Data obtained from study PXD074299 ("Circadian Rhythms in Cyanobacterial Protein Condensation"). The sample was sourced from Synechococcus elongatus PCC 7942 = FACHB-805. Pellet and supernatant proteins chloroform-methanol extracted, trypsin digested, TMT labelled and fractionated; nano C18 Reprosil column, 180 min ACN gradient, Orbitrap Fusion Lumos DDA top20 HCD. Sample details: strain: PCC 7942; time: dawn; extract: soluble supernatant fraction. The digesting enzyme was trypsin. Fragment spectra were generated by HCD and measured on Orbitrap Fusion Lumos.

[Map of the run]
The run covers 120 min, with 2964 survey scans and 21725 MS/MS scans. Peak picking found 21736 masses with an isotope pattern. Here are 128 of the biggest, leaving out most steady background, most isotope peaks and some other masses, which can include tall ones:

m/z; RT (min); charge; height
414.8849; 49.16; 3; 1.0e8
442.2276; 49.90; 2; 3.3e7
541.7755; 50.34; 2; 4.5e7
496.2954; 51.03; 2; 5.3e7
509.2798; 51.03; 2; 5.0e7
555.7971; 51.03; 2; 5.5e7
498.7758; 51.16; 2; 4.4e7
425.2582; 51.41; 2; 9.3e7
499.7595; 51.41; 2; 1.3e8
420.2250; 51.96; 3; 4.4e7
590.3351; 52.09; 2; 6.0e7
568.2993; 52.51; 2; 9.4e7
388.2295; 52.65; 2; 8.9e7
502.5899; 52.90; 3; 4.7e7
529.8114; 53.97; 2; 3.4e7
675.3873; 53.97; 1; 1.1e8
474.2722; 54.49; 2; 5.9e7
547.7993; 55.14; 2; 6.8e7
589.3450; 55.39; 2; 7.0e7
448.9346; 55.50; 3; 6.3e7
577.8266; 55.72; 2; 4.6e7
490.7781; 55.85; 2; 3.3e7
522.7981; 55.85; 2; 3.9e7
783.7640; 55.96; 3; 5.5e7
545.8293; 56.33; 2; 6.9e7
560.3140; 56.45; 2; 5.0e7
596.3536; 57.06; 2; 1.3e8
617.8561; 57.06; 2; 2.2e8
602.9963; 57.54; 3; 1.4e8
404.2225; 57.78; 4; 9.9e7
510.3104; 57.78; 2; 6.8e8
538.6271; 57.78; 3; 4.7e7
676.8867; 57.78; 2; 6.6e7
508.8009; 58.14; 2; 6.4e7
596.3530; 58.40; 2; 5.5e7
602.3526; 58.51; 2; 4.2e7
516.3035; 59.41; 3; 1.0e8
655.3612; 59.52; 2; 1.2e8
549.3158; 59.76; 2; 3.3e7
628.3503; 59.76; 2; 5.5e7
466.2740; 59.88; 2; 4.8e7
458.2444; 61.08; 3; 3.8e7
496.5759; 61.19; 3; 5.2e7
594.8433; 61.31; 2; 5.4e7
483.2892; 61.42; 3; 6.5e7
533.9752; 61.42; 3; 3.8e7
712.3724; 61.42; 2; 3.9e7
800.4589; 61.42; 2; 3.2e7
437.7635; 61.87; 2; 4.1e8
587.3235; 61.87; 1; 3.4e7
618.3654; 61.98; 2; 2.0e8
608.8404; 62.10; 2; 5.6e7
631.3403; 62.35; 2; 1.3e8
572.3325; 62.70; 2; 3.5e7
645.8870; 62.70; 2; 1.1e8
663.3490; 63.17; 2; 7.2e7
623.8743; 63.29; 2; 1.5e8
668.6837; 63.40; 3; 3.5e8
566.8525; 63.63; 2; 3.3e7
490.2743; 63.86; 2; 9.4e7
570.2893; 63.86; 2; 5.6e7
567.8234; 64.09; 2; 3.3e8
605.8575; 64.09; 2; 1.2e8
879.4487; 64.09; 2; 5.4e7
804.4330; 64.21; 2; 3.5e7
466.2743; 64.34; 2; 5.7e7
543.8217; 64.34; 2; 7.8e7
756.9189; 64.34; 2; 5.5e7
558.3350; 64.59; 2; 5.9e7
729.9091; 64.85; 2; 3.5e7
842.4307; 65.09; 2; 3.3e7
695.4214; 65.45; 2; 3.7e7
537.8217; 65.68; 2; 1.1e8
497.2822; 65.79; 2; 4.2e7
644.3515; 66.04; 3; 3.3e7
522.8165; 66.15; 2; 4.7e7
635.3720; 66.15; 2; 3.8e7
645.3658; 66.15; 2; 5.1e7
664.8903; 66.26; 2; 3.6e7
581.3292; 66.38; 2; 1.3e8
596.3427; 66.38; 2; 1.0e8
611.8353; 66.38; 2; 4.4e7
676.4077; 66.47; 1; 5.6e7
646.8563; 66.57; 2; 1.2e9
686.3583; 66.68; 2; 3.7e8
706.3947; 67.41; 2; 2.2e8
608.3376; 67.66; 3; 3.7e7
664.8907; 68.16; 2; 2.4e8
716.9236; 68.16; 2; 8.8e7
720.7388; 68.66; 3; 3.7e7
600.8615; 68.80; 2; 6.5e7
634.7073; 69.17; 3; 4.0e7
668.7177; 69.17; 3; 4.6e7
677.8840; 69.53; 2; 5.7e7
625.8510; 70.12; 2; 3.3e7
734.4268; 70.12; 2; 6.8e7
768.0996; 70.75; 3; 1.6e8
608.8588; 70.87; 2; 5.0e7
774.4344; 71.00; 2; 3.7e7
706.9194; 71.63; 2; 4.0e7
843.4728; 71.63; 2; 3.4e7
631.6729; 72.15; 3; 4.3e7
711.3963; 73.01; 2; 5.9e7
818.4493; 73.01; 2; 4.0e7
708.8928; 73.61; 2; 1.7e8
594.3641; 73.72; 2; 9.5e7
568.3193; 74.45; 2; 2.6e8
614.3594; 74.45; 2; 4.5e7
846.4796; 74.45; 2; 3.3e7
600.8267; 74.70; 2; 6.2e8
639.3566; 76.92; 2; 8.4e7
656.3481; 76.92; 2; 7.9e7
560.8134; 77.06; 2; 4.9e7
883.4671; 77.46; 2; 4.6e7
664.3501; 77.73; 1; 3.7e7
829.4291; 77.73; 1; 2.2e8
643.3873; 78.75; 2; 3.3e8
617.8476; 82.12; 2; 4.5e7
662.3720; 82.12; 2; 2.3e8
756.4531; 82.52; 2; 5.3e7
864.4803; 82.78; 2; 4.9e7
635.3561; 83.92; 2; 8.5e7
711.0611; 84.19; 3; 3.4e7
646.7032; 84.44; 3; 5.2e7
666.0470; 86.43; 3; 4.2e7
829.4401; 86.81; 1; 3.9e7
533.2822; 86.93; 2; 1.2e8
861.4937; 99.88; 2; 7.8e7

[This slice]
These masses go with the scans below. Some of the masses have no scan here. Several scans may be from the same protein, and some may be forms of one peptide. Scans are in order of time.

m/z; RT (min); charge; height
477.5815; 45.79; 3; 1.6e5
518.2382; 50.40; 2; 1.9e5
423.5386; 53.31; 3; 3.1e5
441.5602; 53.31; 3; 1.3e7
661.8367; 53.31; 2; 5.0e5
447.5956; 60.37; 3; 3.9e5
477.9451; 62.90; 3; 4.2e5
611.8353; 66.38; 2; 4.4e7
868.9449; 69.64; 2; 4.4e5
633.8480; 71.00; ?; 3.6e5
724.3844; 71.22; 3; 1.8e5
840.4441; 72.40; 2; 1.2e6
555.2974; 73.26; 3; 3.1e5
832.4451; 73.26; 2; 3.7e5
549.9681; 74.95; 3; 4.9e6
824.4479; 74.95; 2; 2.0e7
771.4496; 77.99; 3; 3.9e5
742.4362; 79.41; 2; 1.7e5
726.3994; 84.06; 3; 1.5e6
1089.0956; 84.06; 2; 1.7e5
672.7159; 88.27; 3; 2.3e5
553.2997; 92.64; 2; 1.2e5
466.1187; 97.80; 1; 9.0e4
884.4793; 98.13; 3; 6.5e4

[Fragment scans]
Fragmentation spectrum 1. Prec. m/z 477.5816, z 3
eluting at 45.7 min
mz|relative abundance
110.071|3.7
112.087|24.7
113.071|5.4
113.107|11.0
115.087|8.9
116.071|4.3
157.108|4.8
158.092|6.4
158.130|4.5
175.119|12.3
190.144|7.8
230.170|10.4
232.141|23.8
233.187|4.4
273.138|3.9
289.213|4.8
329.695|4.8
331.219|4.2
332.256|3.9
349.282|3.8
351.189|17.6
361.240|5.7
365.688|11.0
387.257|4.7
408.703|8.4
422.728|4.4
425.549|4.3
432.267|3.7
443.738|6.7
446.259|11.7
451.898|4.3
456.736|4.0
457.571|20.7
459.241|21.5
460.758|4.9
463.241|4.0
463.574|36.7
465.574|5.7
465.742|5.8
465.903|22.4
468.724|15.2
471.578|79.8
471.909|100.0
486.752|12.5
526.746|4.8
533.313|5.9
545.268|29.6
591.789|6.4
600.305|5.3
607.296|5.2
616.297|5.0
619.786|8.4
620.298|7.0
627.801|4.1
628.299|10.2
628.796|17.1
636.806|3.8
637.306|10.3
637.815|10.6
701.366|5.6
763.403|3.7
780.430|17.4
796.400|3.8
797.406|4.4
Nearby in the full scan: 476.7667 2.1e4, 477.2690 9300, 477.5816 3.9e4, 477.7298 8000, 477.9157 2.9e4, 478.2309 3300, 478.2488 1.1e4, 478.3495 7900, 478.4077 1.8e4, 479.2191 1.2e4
Annotation: {"immonium R-NH3": 112.087, "y(1)-H2O": 157.108, "y(1)-NH3": 158.092, "y(1)": 175.119, "cleaved tag": 230.170, "y(2)": 232.141, "y(5)^2+": 273.138, "y(6)^2+": 351.189, "b(5)^2+": 365.688, "y(7)^2+": 408.703, "b(6)^2+": 443.738, "b(3)": 459.241, "precursor-H2O^3+": 471.578, "precursor-NH3^3+": 471.909, "y(8)^2+": 486.752, "y(5)": 545.268, "b(9)-NH3^2+": 591.789, "b(9)^2+": 600.305, "b(10)-NH3^2+": 620.298, "y(6)": 701.366}
Sequence: [+229.1629]-GGDRDRPSEGR
Certainty: firm, 99%

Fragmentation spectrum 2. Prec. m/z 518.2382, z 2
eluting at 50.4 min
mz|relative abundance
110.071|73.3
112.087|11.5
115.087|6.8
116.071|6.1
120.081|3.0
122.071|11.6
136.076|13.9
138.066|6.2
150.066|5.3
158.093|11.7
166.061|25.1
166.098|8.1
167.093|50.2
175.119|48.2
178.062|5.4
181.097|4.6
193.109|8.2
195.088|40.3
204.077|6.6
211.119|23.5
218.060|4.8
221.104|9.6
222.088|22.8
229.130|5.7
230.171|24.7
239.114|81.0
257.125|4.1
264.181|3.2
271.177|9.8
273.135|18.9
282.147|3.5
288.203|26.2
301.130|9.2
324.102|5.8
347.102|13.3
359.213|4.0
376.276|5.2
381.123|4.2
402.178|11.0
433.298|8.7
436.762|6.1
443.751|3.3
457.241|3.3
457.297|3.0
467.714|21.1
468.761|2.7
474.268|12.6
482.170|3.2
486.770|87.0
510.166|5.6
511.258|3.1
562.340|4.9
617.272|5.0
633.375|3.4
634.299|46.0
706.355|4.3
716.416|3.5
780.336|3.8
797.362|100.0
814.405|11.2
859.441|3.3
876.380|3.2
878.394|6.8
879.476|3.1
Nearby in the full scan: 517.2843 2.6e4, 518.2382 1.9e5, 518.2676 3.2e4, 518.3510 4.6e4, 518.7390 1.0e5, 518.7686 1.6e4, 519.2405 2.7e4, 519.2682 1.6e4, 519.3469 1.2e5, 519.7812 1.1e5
Annotation: {"immonium H": 110.071, "immonium R-NH3": 112.087, "immonium Y": 136.076, "y(1)-NH3": 158.093, "y(1)": 175.119, "a(2)": 211.119, "internal C[+57.0215]G": 218.060, "b(2)-H2O": 221.104, "b(2)": 239.114, "y(2)-NH3": 271.177, "internal HY-CO": 273.135, "y(2)": 288.203, "internal HY": 301.130, "internal YC[+57.0215]": 324.102, "internal C[+57.0215]GE": 347.102, "internal YC[+57.0215]G": 381.123, "b(3)": 402.178, "y(4)-NH3": 457.241, "y(7)^2+": 467.714, "y(4)": 474.268, "internal YC[+57.0215]GE": 510.166, "y(5)-NH3": 617.272, "y(5)": 634.299, "y(6)-NH3": 780.336, "y(6)": 797.362}
Sequence: THYC[+57.0215]GELR
Certainty: firm, 99%

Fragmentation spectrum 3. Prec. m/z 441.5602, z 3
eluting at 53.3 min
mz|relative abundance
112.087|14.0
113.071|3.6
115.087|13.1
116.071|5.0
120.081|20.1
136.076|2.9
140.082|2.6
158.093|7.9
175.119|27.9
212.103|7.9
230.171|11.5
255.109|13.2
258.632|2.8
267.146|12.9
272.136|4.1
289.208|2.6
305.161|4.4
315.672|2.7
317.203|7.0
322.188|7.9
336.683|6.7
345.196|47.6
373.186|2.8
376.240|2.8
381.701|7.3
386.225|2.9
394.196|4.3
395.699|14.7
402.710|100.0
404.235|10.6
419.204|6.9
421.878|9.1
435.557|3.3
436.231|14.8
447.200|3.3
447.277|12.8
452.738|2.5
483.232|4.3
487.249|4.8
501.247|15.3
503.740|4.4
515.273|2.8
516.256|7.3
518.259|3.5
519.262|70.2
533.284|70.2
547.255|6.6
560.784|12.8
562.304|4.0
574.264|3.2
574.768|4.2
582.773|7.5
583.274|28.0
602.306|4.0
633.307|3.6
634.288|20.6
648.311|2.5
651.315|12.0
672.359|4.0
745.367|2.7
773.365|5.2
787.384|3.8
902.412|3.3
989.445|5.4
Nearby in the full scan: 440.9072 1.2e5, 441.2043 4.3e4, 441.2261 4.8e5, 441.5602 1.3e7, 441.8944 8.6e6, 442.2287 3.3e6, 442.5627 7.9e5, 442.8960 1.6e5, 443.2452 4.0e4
Annotation: {"immonium R-NH3": 112.087, "immonium F": 120.081, "y(1)-NH3": 158.093, "y(1)": 175.119, "internal PN": 212.103, "cleaved tag": 230.171, "y(4)-NH3^2+": 258.632, "y(4)^2+": 267.146, "internal DR": 272.136, "a(1)": 289.208, "y(2)-NH3": 305.161, "b(1)": 317.203, "y(2)": 322.188, "y(5)-NH3^2+": 336.683, "y(5)^2+": 345.196, "a(2)": 376.240, "b(2)-H2O": 386.225, "y(6)-NH3^2+": 394.196, "b(5)^2+": 395.699, "y(6)^2+": 402.710, "b(2)": 404.235, "y(3)-NH3": 419.204, "precursor-H2O^3+": 435.557, "y(3)": 436.231, "internal DRPN": 483.232, "b(7)^2+": 501.247, "y(8)^2+": 503.740, "y(4)-H2O": 515.273, "y(4)-NH3": 516.256, "b(3)": 519.262, "y(4)": 533.284, "b(4)": 634.288, "y(5)-NH3": 672.359, "b(5)-NH3": 773.365, "y(6)-NH3": 787.384, "y(7)-NH3": 902.412, "y(8)-NH3": 989.445}
Sequence: [+229.1629]-SSDDRPNFR
Certainty: firm, 99%

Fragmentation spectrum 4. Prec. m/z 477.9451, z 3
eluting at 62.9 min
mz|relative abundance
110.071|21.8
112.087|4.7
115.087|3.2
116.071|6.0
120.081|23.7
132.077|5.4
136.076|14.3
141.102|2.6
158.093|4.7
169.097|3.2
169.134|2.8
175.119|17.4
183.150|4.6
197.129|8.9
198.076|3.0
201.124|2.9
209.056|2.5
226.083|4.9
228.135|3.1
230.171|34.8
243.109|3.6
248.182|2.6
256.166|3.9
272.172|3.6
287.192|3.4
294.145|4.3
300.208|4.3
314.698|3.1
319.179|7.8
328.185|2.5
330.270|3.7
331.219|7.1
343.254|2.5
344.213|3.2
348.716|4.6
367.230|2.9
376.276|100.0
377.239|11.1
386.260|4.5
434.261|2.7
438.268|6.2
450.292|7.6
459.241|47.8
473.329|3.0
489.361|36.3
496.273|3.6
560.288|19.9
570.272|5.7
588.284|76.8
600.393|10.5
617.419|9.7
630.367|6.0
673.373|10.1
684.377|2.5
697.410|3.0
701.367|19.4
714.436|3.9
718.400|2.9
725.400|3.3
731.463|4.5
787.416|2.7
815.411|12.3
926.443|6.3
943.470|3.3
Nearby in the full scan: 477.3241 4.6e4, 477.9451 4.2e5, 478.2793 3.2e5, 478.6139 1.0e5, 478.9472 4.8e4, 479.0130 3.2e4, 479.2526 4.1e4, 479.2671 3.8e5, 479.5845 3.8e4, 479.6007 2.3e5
Annotation: {"internal LN": 228.135, "cleaved tag": 230.171, "internal NQ": 243.109, "b(1)": 287.192, "b(2)": 344.213, "y(1)": 376.276, "b(3)": 459.241, "y(2)": 489.361, "a(4)": 560.288, "b(4)-H2O": 570.272, "b(4)": 588.284, "y(3)-NH3": 600.393, "y(3)": 617.419, "a(5)": 673.373, "b(5)": 701.367, "y(4)-NH3": 714.436, "y(4)": 731.463, "a(6)": 787.416, "b(6)": 815.411, "b(7)-NH3": 926.443, "b(7)": 943.470}
Sequence: [+229.1629]-GGDELNQIK[+229.1629]
Certainty: firm, 99%

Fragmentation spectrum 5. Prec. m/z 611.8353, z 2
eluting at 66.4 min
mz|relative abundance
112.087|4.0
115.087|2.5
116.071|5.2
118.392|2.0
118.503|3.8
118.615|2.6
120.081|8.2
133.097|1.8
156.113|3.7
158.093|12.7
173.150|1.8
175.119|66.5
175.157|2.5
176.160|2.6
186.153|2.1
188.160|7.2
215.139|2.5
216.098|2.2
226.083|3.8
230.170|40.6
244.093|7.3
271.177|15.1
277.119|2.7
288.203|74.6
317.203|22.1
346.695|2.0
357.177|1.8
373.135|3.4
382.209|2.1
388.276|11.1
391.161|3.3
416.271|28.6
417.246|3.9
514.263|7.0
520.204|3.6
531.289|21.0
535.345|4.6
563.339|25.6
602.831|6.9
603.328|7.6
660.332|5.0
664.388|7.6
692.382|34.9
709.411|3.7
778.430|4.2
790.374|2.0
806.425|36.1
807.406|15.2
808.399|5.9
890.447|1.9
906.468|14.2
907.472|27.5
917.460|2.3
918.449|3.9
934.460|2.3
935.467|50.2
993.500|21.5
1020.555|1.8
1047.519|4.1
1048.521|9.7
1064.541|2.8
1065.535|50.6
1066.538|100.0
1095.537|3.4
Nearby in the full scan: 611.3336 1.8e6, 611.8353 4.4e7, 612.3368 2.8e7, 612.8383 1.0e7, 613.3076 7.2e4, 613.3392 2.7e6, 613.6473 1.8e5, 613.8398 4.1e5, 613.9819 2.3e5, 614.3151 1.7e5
Annotation: none made
Sequence: not identified

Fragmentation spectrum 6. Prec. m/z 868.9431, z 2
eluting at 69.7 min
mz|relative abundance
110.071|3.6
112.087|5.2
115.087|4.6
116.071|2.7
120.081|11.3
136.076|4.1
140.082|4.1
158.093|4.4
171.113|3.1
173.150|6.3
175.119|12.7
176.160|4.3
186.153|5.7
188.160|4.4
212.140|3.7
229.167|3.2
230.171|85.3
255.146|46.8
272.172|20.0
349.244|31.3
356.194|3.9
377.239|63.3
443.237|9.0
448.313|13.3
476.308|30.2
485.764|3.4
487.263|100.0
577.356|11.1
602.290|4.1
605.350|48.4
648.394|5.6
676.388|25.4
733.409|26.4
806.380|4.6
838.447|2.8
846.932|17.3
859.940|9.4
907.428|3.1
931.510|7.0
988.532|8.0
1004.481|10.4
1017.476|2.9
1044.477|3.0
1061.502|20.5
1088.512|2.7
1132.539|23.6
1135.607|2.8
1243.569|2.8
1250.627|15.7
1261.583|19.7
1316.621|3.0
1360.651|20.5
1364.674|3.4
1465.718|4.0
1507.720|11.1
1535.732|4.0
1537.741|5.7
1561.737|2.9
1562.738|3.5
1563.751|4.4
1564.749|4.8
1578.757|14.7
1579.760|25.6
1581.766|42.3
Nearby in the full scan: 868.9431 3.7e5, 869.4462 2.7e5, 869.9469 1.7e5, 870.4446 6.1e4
Annotation: {"immonium R-NH3": 112.087, "immonium F": 120.081, "y(1)-NH3": 158.093, "y(1)": 175.119, "cleaved tag": 230.171, "y(2)-NH3": 255.146, "y(2)": 272.172, "a(1)": 349.244, "y(3)-NH3": 356.194, "b(1)": 377.239, "a(2)": 448.313, "b(2)": 476.308, "y(5)": 487.263, "a(3)": 577.356, "y(6)": 602.290, "b(3)": 605.350, "a(4)": 648.394, "b(4)": 676.388, "b(5)": 733.409, "y(8)": 806.380, "precursor-H2O^2+": 859.940, "y(9)": 907.428, "b(7)": 931.510, "b(8)": 988.532, "y(10)": 1004.481, "y(11)-NH3": 1044.477, "y(11)": 1061.502, "y(12)": 1132.539, "b(9)": 1135.607, "y(13)-H2O": 1243.569, "b(10)": 1250.627, "y(13)": 1261.583, "y(14)": 1360.651, "b(12)": 1364.674, "b(13)": 1465.718}
Sequence: [+229.1629]-FVEAGPTGFDGGTPR
Certainty: firm, 99%

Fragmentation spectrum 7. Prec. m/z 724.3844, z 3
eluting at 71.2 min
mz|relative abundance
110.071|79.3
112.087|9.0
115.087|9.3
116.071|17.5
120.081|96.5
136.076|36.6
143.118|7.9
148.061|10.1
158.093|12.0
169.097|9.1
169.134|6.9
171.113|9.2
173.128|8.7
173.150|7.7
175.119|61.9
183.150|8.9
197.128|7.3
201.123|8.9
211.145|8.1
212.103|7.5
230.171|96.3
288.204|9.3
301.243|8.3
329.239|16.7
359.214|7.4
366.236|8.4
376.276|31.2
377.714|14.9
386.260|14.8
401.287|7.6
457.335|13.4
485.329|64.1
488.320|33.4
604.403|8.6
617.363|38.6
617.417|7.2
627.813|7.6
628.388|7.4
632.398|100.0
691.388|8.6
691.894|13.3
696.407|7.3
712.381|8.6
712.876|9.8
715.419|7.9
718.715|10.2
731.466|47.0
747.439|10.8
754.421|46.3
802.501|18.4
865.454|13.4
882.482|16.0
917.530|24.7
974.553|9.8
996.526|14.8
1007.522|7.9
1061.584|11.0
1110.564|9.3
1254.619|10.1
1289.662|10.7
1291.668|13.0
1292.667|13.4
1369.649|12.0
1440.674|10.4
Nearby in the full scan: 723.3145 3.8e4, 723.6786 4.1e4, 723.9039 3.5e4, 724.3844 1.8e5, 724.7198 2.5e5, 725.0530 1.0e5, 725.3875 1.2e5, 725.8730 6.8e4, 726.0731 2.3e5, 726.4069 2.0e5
Annotation: {"immonium H": 110.071, "immonium R-NH3": 112.087, "immonium F": 120.081, "internal VA-CO": 143.118, "y(1)-NH3": 158.093, "internal VA": 171.113, "internal SL-CO": 173.128, "y(1)": 175.119, "internal SL": 201.123, "cleaved tag": 230.171, "y(2)": 288.204, "a(1)": 301.243, "b(1)": 329.239, "y(6)^2+": 377.714, "b(2)": 386.260, "y(3)": 401.287, "a(3)": 457.335, "b(3)": 485.329, "y(4)": 488.320, "a(4)": 604.403, "y(5)": 617.363, "y(11)^2+": 627.813, "b(4)": 632.398, "precursor-NH3^3+": 718.715, "b(5)": 731.466, "y(6)": 754.421, "b(6)": 802.501, "y(7)-NH3": 865.454, "y(7)": 882.482, "b(7)": 917.530, "b(8)": 974.553, "y(8)": 996.526, "b(9)": 1061.584, "y(9)": 1110.564, "y(11)": 1254.619, "b(11)": 1289.662, "y(12)": 1369.649, "y(13)": 1440.674}
Sequence: [+229.1629]-VGVFVADGSNNQHESLLR
Certainty: firm, 99%

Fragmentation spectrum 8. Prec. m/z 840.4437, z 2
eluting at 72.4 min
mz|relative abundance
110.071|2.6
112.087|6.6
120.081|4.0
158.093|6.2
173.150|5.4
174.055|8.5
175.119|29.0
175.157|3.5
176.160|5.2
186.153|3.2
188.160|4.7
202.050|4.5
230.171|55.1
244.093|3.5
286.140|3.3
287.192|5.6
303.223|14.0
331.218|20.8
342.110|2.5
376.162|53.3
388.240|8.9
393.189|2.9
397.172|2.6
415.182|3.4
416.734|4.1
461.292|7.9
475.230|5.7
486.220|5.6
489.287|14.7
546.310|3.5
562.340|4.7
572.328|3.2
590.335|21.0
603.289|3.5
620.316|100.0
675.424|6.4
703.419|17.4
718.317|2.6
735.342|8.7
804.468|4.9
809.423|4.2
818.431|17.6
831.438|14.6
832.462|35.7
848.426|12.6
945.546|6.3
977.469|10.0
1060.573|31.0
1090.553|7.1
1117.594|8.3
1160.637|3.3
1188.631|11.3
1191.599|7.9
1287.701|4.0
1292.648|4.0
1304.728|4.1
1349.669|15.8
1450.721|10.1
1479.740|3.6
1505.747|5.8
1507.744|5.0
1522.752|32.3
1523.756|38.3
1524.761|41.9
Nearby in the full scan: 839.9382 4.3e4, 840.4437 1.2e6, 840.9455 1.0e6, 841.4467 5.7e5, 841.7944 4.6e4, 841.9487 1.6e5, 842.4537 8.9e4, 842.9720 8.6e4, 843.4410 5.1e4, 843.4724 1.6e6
Annotation: {"immonium R-NH3": 112.087, "y(1)-NH3": 158.093, "y(1)": 175.119, "cleaved tag": 230.171, "internal DGA": 244.093, "internal IDG": 286.140, "a(1)": 303.223, "b(1)": 331.218, "y(2)-NH3": 376.162, "b(2)": 388.240, "y(2)": 393.189, "internal EIDG": 415.182, "a(3)": 461.292, "y(3)-NH3": 475.230, "b(3)": 489.287, "a(4)": 562.340, "b(4)-H2O": 572.328, "b(4)": 590.335, "y(5)-NH3": 603.289, "y(5)": 620.316, "a(5)": 675.424, "b(5)": 703.419, "y(6)-NH3": 718.317, "y(6)": 735.342, "a(6)": 804.468, "precursor-H2O^2+": 831.438, "b(6)": 832.462, "y(7)": 848.426, "b(7)": 945.546, "y(8)": 977.469, "b(8)": 1060.573, "y(9)": 1090.553, "b(9)": 1117.594, "a(10)": 1160.637, "b(10)": 1188.631, "y(10)": 1191.599, "b(11)": 1287.701, "y(11)": 1292.648, "y(12)": 1349.669}
Sequence: [+229.1629]-TGTTIEIDGAVW[+31.9898]R
Certainty: good, 90%

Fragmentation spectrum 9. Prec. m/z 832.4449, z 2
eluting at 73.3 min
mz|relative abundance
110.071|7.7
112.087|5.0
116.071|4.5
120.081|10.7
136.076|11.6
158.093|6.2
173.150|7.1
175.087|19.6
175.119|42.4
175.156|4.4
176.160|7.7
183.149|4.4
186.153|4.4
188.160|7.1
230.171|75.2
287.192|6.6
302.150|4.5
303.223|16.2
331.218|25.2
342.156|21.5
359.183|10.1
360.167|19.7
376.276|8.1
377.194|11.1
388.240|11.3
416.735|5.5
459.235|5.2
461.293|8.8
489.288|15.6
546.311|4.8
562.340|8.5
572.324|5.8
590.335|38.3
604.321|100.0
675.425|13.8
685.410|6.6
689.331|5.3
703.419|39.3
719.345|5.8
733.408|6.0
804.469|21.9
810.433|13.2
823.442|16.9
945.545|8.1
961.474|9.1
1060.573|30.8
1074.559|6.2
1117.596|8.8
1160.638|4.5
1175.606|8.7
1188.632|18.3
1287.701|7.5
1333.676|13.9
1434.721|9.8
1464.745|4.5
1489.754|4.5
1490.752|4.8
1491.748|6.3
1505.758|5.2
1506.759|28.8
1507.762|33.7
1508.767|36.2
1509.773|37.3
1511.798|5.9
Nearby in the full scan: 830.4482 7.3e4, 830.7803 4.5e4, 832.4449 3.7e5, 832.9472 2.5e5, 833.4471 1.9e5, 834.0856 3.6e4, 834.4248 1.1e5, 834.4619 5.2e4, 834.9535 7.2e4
Compared with scan 8, this peptide measures about 16.00 Da lighter. Recurring here: scan 8's b(4), b(5), b(7), b(8), b(9), b(10), b(11) and y(1). Moved by the same mass: scan 8's y(2) to 377.194, y(5) to 604.321, y(6) to 719.345, y(8) to 961.474, y(9) to 1074.559.
Annotation: {"immonium R-NH3": 112.087, "y(1)-NH3": 158.093, "y(1)": 175.119, "cleaved tag": 230.171, "internal VW[+15.9949]": 302.150, "a(1)": 303.223, "b(1)": 331.218, "y(2)-H2O": 359.183, "y(2)": 377.194, "b(2)": 388.240, "y(3)-NH3": 459.235, "a(3)": 461.293, "b(3)": 489.288, "a(4)": 562.340, "b(4)-H2O": 572.324, "b(4)": 590.335, "y(5)": 604.321, "a(5)": 675.425, "b(5)-H2O": 685.410, "b(5)": 703.419, "y(6)": 719.345, "precursor-H2O^2+": 823.442, "b(7)": 945.545, "y(8)": 961.474, "b(8)": 1060.573, "y(9)": 1074.559, "b(9)": 1117.596, "a(10)": 1160.638, "y(10)": 1175.606, "b(10)": 1188.632, "b(11)": 1287.701, "y(12)": 1333.676}
Sequence: [+229.1629]-TGTTIEIDGAVW[+15.9949]R
Certainty: good, 90%

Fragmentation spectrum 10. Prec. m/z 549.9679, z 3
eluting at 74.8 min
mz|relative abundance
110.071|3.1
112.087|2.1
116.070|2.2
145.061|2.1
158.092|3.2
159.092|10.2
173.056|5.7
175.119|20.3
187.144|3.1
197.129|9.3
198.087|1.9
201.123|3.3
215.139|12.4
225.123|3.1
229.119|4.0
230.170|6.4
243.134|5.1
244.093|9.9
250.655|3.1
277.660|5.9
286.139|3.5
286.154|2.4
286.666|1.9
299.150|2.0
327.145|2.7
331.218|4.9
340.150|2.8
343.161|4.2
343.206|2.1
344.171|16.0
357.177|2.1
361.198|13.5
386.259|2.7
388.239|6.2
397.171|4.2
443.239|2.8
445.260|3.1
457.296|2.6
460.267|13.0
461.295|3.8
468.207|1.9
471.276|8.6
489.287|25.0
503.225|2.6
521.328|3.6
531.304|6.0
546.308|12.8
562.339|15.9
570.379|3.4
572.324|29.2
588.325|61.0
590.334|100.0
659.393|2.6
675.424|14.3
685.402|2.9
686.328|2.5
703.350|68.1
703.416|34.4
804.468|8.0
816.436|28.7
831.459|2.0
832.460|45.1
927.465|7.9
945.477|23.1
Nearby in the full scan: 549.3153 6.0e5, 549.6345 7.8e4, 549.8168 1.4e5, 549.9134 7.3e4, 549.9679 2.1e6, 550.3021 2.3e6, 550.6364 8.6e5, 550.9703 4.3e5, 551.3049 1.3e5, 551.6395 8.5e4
Compared with scan 9, the neutral mass is about 15.99 Da lighter. Shared peaks include scan 9's b(1), b(2), b(3), b(4), b(5) and y(1). Moved by the same mass: that scan's y(2) to 361.198, y(5) to 588.325, y(6) to 703.350, y(8) to 945.477.
Annotation: {"immonium R-NH3": 112.087, "internal DG-CO": 145.061, "y(1)-NH3": 158.092, "immonium W": 159.092, "internal DG": 173.056, "y(1)": 175.119, "internal TI-CO": 187.144, "internal TI-H2O": 197.129, "internal ID-CO": 201.123, "internal TI": 215.139, "internal IE-H2O": 225.123, "internal ID": 229.119, "cleaved tag": 230.170, "internal IE": 243.134, "internal DGA": 244.093, "internal IDG": 286.139, "y(5)-NH3^2+": 286.154, "b(1)": 331.218, "internal DGAV": 343.161, "y(2)-NH3": 344.171, "internal IDGA": 357.177, "y(2)": 361.198, "b(2)": 388.239, "y(3)-NH3": 443.239, "y(3)": 460.267, "a(3)": 461.295, "b(3)-H2O": 471.276, "b(3)": 489.287, "y(4)": 531.304, "a(4)": 562.339, "b(4)-H2O": 572.324, "y(5)": 588.325, "b(4)": 590.334, "a(5)": 675.424, "b(5)-H2O": 685.402, "y(6)-NH3": 686.328, "y(6)": 703.350, "b(5)": 703.416, "a(6)": 804.468, "y(7)": 816.436, "b(6)": 832.460, "y(8)-H2O": 927.465, "y(8)": 945.477}
Sequence: [+229.1629]-TGTTIEIDGAVWR
Certainty: firm, 99%

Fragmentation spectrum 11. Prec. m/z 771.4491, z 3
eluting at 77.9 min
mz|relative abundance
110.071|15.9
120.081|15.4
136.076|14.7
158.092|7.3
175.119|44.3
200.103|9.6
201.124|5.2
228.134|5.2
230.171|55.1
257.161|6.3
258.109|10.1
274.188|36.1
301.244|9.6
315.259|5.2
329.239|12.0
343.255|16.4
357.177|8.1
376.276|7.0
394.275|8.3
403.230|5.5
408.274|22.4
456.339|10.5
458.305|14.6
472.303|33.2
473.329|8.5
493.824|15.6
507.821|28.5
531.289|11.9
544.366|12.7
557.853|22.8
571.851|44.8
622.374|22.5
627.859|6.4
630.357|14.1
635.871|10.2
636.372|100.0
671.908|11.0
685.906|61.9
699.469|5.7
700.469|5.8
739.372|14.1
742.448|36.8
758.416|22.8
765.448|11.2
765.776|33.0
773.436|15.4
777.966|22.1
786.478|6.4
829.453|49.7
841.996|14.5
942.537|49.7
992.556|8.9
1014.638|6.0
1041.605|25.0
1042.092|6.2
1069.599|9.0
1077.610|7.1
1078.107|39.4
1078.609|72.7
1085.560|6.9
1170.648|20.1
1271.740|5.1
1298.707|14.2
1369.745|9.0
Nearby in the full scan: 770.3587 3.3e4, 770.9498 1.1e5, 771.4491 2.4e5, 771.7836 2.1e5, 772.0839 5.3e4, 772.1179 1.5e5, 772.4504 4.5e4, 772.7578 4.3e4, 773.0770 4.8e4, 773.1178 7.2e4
Annotation: {"y(1)-NH3": 158.092, "y(1)": 175.119, "internal QA": 200.103, "internal QV": 228.134, "cleaved tag": 230.171, "y(2)-NH3": 257.161, "internal EQ": 258.109, "y(2)": 274.188, "a(1)": 301.244, "b(1)": 329.239, "internal QEV": 357.177, "y(3)": 403.230, "b(3)^2+": 408.274, "b(4)^2+": 472.303, "b(5)^2+": 507.821, "y(4)": 531.289, "b(6)^2+": 571.851, "b(7)-NH3^2+": 627.859, "y(5)": 630.357, "b(7)^2+": 636.372, "b(8)^2+": 685.906, "b(9)^2+": 742.448, "y(6)": 758.416, "precursor-H2O^3+": 765.448, "precursor-NH3^3+": 765.776, "b(10)^2+": 777.966, "y(7)": 829.453, "b(11)^2+": 841.996, "y(8)": 942.537, "y(15)^2+": 992.556, "b(5)": 1014.638, "y(9)": 1041.605, "y(10)": 1170.648, "b(7)": 1271.740, "y(11)": 1298.707, "y(12)": 1369.745}
Sequence: [+229.1629]-VK[+229.1629]EQAQEVLAQVQEVR
Certainty: firm, 99%

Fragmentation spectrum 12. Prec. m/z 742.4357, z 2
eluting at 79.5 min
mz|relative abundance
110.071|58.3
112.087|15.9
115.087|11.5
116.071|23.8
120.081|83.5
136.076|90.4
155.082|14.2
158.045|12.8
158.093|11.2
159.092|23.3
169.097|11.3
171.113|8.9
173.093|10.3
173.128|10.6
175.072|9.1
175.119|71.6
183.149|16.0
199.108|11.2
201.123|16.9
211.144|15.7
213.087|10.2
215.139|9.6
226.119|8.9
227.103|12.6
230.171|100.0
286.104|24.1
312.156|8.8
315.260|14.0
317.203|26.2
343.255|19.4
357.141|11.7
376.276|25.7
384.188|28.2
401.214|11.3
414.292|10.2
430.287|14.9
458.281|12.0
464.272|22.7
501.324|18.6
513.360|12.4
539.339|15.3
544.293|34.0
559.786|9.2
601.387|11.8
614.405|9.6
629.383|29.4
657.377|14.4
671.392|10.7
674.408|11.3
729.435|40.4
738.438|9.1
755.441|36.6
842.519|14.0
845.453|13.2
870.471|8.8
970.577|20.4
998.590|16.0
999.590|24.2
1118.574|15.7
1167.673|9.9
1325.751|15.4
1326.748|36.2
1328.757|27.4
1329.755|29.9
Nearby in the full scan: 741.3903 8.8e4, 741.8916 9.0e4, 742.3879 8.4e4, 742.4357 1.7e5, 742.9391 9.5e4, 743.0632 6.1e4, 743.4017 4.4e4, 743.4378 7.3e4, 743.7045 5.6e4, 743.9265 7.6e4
Annotation: {"immonium R-NH3": 112.087, "y(1)-NH3": 158.093, "y(1)": 175.119, "cleaved tag": 230.171, "b(1)": 317.203, "y(3)-NH3": 384.188, "y(3)": 401.214, "b(2)": 430.287, "b(3)": 501.324, "b(4)": 614.405, "b(5)": 729.435, "y(6)": 755.441, "b(6)": 842.519, "y(7)": 870.471, "b(7)": 970.577, "y(10)": 1167.673}
Sequence: [+229.1629]-SLALDLQLPER
Certainty: firm, 99%

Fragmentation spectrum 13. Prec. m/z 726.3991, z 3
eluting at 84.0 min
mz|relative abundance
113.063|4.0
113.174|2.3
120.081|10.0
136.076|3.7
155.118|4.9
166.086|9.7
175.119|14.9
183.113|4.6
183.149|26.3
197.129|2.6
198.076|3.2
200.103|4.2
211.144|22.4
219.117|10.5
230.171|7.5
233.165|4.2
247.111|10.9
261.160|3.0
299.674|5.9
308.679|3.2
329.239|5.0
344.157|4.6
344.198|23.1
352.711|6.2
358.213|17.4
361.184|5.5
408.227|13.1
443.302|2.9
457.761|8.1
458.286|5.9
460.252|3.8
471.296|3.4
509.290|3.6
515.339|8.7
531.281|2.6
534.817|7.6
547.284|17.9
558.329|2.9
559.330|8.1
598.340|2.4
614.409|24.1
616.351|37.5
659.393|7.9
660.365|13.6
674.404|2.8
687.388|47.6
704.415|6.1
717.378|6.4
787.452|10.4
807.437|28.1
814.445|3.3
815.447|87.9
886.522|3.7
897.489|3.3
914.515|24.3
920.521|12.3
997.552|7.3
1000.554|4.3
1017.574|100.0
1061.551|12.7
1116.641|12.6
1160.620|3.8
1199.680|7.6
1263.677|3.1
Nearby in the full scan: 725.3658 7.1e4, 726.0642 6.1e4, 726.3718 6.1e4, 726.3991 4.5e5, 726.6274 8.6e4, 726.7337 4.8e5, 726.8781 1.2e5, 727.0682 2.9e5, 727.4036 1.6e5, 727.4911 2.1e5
Annotation: {"immonium F": 120.081, "y(1)": 175.119, "internal PL-CO": 183.149, "internal VP": 197.129, "internal AQ": 200.103, "internal PL": 211.144, "internal VM[+15.9949]-CO": 219.117, "cleaved tag": 230.171, "internal LF-CO": 233.165, "internal VM[+15.9949]": 247.111, "internal LF": 261.160, "b(1)": 329.239, "y(3)-NH3": 344.157, "internal PLF": 358.213, "y(3)": 361.184, "b(2)": 458.286, "y(4)": 460.252, "internal PLFI": 471.296, "y(9)^2+": 509.290, "y(5)": 547.284, "internal PLFIS": 558.329, "b(3)": 559.330, "b(4)-H2O": 598.340, "b(4)": 616.351, "a(5)": 659.393, "y(6)": 660.365, "b(5)": 687.388, "a(6)": 787.452, "y(7)": 807.437, "b(6)": 815.447, "a(7)": 886.522, "b(7)-NH3": 897.489, "b(7)": 914.515, "y(8)": 920.521, "b(8)-CH4SO": 997.552, "y(9)-NH3": 1000.554, "y(9)": 1017.574, "b(8)": 1061.551, "y(10)": 1116.641, "b(9)": 1160.620, "y(11)-CH4SO": 1199.680, "y(11)": 1263.677}
Sequence: [+229.1629]-VETGAQVM[+15.9949]VPLFISVGER
Certainty: firm, 99%

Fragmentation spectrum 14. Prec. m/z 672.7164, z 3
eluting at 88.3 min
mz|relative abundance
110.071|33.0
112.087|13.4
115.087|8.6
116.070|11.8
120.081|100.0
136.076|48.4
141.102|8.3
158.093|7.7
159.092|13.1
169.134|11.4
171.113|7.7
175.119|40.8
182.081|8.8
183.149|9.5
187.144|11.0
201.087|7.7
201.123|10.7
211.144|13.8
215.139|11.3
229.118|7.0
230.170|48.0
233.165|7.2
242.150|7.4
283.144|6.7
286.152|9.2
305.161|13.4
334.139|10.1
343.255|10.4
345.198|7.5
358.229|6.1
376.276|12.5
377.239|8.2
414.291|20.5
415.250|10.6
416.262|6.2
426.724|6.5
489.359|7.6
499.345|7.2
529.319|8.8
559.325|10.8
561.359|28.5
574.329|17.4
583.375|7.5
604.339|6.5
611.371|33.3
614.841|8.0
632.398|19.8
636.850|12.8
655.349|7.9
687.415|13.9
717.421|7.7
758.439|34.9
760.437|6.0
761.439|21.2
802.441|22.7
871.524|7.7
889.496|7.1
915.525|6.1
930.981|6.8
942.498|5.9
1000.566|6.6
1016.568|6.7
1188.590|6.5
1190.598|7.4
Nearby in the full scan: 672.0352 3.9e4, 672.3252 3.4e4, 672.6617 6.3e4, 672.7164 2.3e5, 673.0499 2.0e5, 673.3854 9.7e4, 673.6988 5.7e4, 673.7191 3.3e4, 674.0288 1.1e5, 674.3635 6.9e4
Annotation: {"immonium R-NH3": 112.087, "immonium F": 120.081, "y(1)-NH3": 158.093, "y(1)": 175.119, "cleaved tag": 230.170, "y(2)-NH3": 286.152, "b(1)": 358.229, "b(2)": 415.250, "y(3)": 416.262, "y(5)": 574.329, "a(4)": 583.375, "b(4)": 611.371, "y(6)": 687.415, "b(5)": 758.439, "y(7)": 802.441, "b(6)": 871.524, "y(8)": 915.525, "b(7)": 1000.566, "y(9)": 1016.568}
Sequence: [+229.1629]-QGPVFLETIDLGTLQR
Certainty: firm, 99%

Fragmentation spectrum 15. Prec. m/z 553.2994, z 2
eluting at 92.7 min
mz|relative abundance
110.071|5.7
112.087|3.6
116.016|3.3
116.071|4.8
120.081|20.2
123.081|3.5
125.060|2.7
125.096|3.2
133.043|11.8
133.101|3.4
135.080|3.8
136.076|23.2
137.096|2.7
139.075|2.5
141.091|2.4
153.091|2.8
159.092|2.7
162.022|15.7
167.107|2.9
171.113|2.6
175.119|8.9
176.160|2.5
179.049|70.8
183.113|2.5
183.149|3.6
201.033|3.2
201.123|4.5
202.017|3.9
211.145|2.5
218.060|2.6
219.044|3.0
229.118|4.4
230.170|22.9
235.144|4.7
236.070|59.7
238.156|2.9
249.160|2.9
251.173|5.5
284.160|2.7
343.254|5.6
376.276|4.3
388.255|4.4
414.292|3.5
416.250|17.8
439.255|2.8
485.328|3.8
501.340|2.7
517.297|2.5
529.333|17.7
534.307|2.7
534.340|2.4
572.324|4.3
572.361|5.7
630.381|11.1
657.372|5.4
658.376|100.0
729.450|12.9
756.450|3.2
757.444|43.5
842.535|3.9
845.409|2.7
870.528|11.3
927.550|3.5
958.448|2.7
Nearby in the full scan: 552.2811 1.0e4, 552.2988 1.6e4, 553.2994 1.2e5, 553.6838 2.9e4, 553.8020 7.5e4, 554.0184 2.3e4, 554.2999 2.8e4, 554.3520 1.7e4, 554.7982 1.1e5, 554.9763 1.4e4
Annotation: {"immonium C(cam)": 133.043, "immonium W": 159.092, "internal LG": 171.113, "y(1)": 179.049, "internal EV-CO": 201.123, "y(2)-H2O": 218.060, "internal EV": 229.118, "cleaved tag": 230.170, "y(2)": 236.070, "a(1)": 388.255, "b(1)": 416.250, "a(2)": 501.340, "b(2)": 529.333, "a(3)": 630.381, "b(3)": 658.376, "a(4)": 729.450, "b(4)": 757.444, "a(5)": 842.535, "b(5)": 870.528, "b(6)": 927.550}
Sequence: [+229.1629]-WLEVLGC[+57.0215]
Certainty: firm, 99%

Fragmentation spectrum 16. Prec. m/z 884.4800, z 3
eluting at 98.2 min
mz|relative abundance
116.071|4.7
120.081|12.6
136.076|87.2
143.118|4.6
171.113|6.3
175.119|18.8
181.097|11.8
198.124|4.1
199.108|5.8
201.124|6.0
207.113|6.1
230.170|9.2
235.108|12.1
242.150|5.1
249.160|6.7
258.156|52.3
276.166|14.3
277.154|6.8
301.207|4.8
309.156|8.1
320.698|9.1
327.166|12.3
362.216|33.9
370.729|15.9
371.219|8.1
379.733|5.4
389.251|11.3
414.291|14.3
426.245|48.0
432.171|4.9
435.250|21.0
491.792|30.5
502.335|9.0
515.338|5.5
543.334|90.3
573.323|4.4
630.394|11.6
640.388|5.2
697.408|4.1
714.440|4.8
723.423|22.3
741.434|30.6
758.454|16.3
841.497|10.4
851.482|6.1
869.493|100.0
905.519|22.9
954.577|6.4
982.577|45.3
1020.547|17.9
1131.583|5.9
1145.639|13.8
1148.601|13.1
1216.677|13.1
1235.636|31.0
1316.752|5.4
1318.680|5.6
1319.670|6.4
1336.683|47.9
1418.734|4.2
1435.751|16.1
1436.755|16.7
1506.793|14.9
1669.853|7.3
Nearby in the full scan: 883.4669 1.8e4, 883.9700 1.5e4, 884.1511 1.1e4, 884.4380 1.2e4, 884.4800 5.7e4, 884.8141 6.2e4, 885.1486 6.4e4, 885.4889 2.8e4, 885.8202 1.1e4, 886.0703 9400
Annotation: {"immonium F": 120.081, "immonium Y": 136.076, "internal AV-CO": 143.118, "internal AV": 171.113, "y(1)": 175.119, "internal PT-H2O": 181.097, "internal PT": 199.108, "internal VT": 201.124, "internal YA-CO": 207.113, "cleaved tag": 230.170, "internal YA": 235.108, "internal QL": 242.150, "internal LY-CO": 249.160, "y(2)-H2O": 258.156, "y(2)": 276.166, "internal LY": 277.154, "b(1)": 301.207, "internal PTQ-H2O": 309.156, "internal PTQ": 327.166, "y(6)-NH3^2+": 371.219, "y(6)^2+": 379.733, "y(3)": 389.251, "b(2)": 414.291, "internal TSQD": 432.171, "y(4)": 502.335, "a(3)": 515.338, "b(3)": 543.334, "y(5)": 630.394, "b(4)": 640.388, "b(5)-H2O": 723.423, "b(5)": 741.434, "y(6)": 758.454, "a(6)": 841.497, "b(6)-H2O": 851.482, "b(6)": 869.493, "y(7)": 905.519, "a(7)": 954.577, "b(7)": 982.577, "y(8)": 1020.547, "y(9)-NH3": 1131.583, "b(8)": 1145.639, "y(9)": 1148.601, "b(9)": 1216.677, "y(10)": 1235.636, "y(11)-H2O": 1318.680, "y(11)-NH3": 1319.670, "y(11)": 1336.683, "y(12)-NH3": 1418.734, "y(12)": 1435.751, "y(12) isotope": 1436.755, "y(13)": 1506.793, "y(14)": 1669.853}
Sequence: [+229.1629]-ALEPTQLYAVTSQDFQQLLTR
Certainty: firm, 99%

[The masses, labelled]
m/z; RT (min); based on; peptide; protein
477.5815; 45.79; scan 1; [+229.1629]-GGDRDRPSEGR; RNA methyltransferase TrmH, group 3 (Q31LC0)
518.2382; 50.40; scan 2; THYC[+57.0215]GELR; aspS
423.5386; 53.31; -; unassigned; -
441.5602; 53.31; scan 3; [+229.1629]-SSDDRPNFR; RNA methyltransferase TrmH, group 3 (Q31LC0)
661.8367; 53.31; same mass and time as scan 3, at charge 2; [+229.1629]-SSDDRPNFR; RNA methyltransferase TrmH, group 3 (Q31LC0)
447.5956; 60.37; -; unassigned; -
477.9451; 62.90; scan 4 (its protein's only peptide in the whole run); [+229.1629]-GGDELNQIK[+229.1629]; Glucose/Sorbosone dehydrogenase domain-containing protein (Q31M98) (rests on one peptide)
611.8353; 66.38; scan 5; unassigned; -
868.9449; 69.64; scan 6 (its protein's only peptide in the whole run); [+229.1629]-FVEAGPTGFDGGTPR; DUF4079 domain-containing protein (Q31R22) (rests on one peptide)
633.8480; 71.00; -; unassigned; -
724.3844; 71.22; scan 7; [+229.1629]-VGVFVADGSNNQHESLLR; Uncharacterized protein SEM0036 (Q8GJK5)
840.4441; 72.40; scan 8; [+229.1629]-TGTTIEIDGAVW[+31.9898]R; efp
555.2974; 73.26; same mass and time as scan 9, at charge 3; [+229.1629]-TGTTIEIDGAVW[+15.9949]R; efp
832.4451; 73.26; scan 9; [+229.1629]-TGTTIEIDGAVW[+15.9949]R; efp
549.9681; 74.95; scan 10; [+229.1629]-TGTTIEIDGAVWR; efp
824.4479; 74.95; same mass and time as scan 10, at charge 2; [+229.1629]-TGTTIEIDGAVWR; efp
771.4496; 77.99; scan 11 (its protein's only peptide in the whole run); [+229.1629]-VK[+229.1629]EQAQEVLAQVQEVR; PRC-barrel domain-containing protein (Q31SD5) (rests on one peptide)
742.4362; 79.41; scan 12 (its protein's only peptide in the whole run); [+229.1629]-SLALDLQLPER; histidine kinase (Q31N22) (rests on one peptide)
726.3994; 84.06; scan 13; [+229.1629]-VETGAQVM[+15.9949]VPLFISVGER; efp
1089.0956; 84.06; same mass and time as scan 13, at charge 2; [+229.1629]-VETGAQVM[+15.9949]VPLFISVGER; efp
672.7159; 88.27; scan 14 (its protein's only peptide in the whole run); [+229.1629]-QGPVFLETIDLGTLQR; Uncharacterized protein (Q31KL3) (rests on one peptide)
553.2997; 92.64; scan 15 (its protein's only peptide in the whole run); [+229.1629]-WLEVLGC[+57.0215]; pheS (rests on one peptide)
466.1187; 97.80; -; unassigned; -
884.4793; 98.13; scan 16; [+229.1629]-ALEPTQLYAVTSQDFQQLLTR; Uncharacterized protein SEM0036 (Q8GJK5)

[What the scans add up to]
- Scans 1 and 3: 2 peptides of RNA methyltransferase TrmH, group 3 (Synpcc7942_2119, Q31LC0). These scans cover residues 17-25 and 79-89 of its 519 residues.
- Scans 7 and 16: 2 peptides of Uncharacterized protein SEM0036 (SEM0036, Q8GJK5). These scans cover residues 83-100 and 125-145 of its 271 residues.
- Scans 8, 9, 10 and 13: 2 peptides of Elongation factor P (efp, Q54760). These scans cover residues 9-21 and 154-171 of its 185 residues.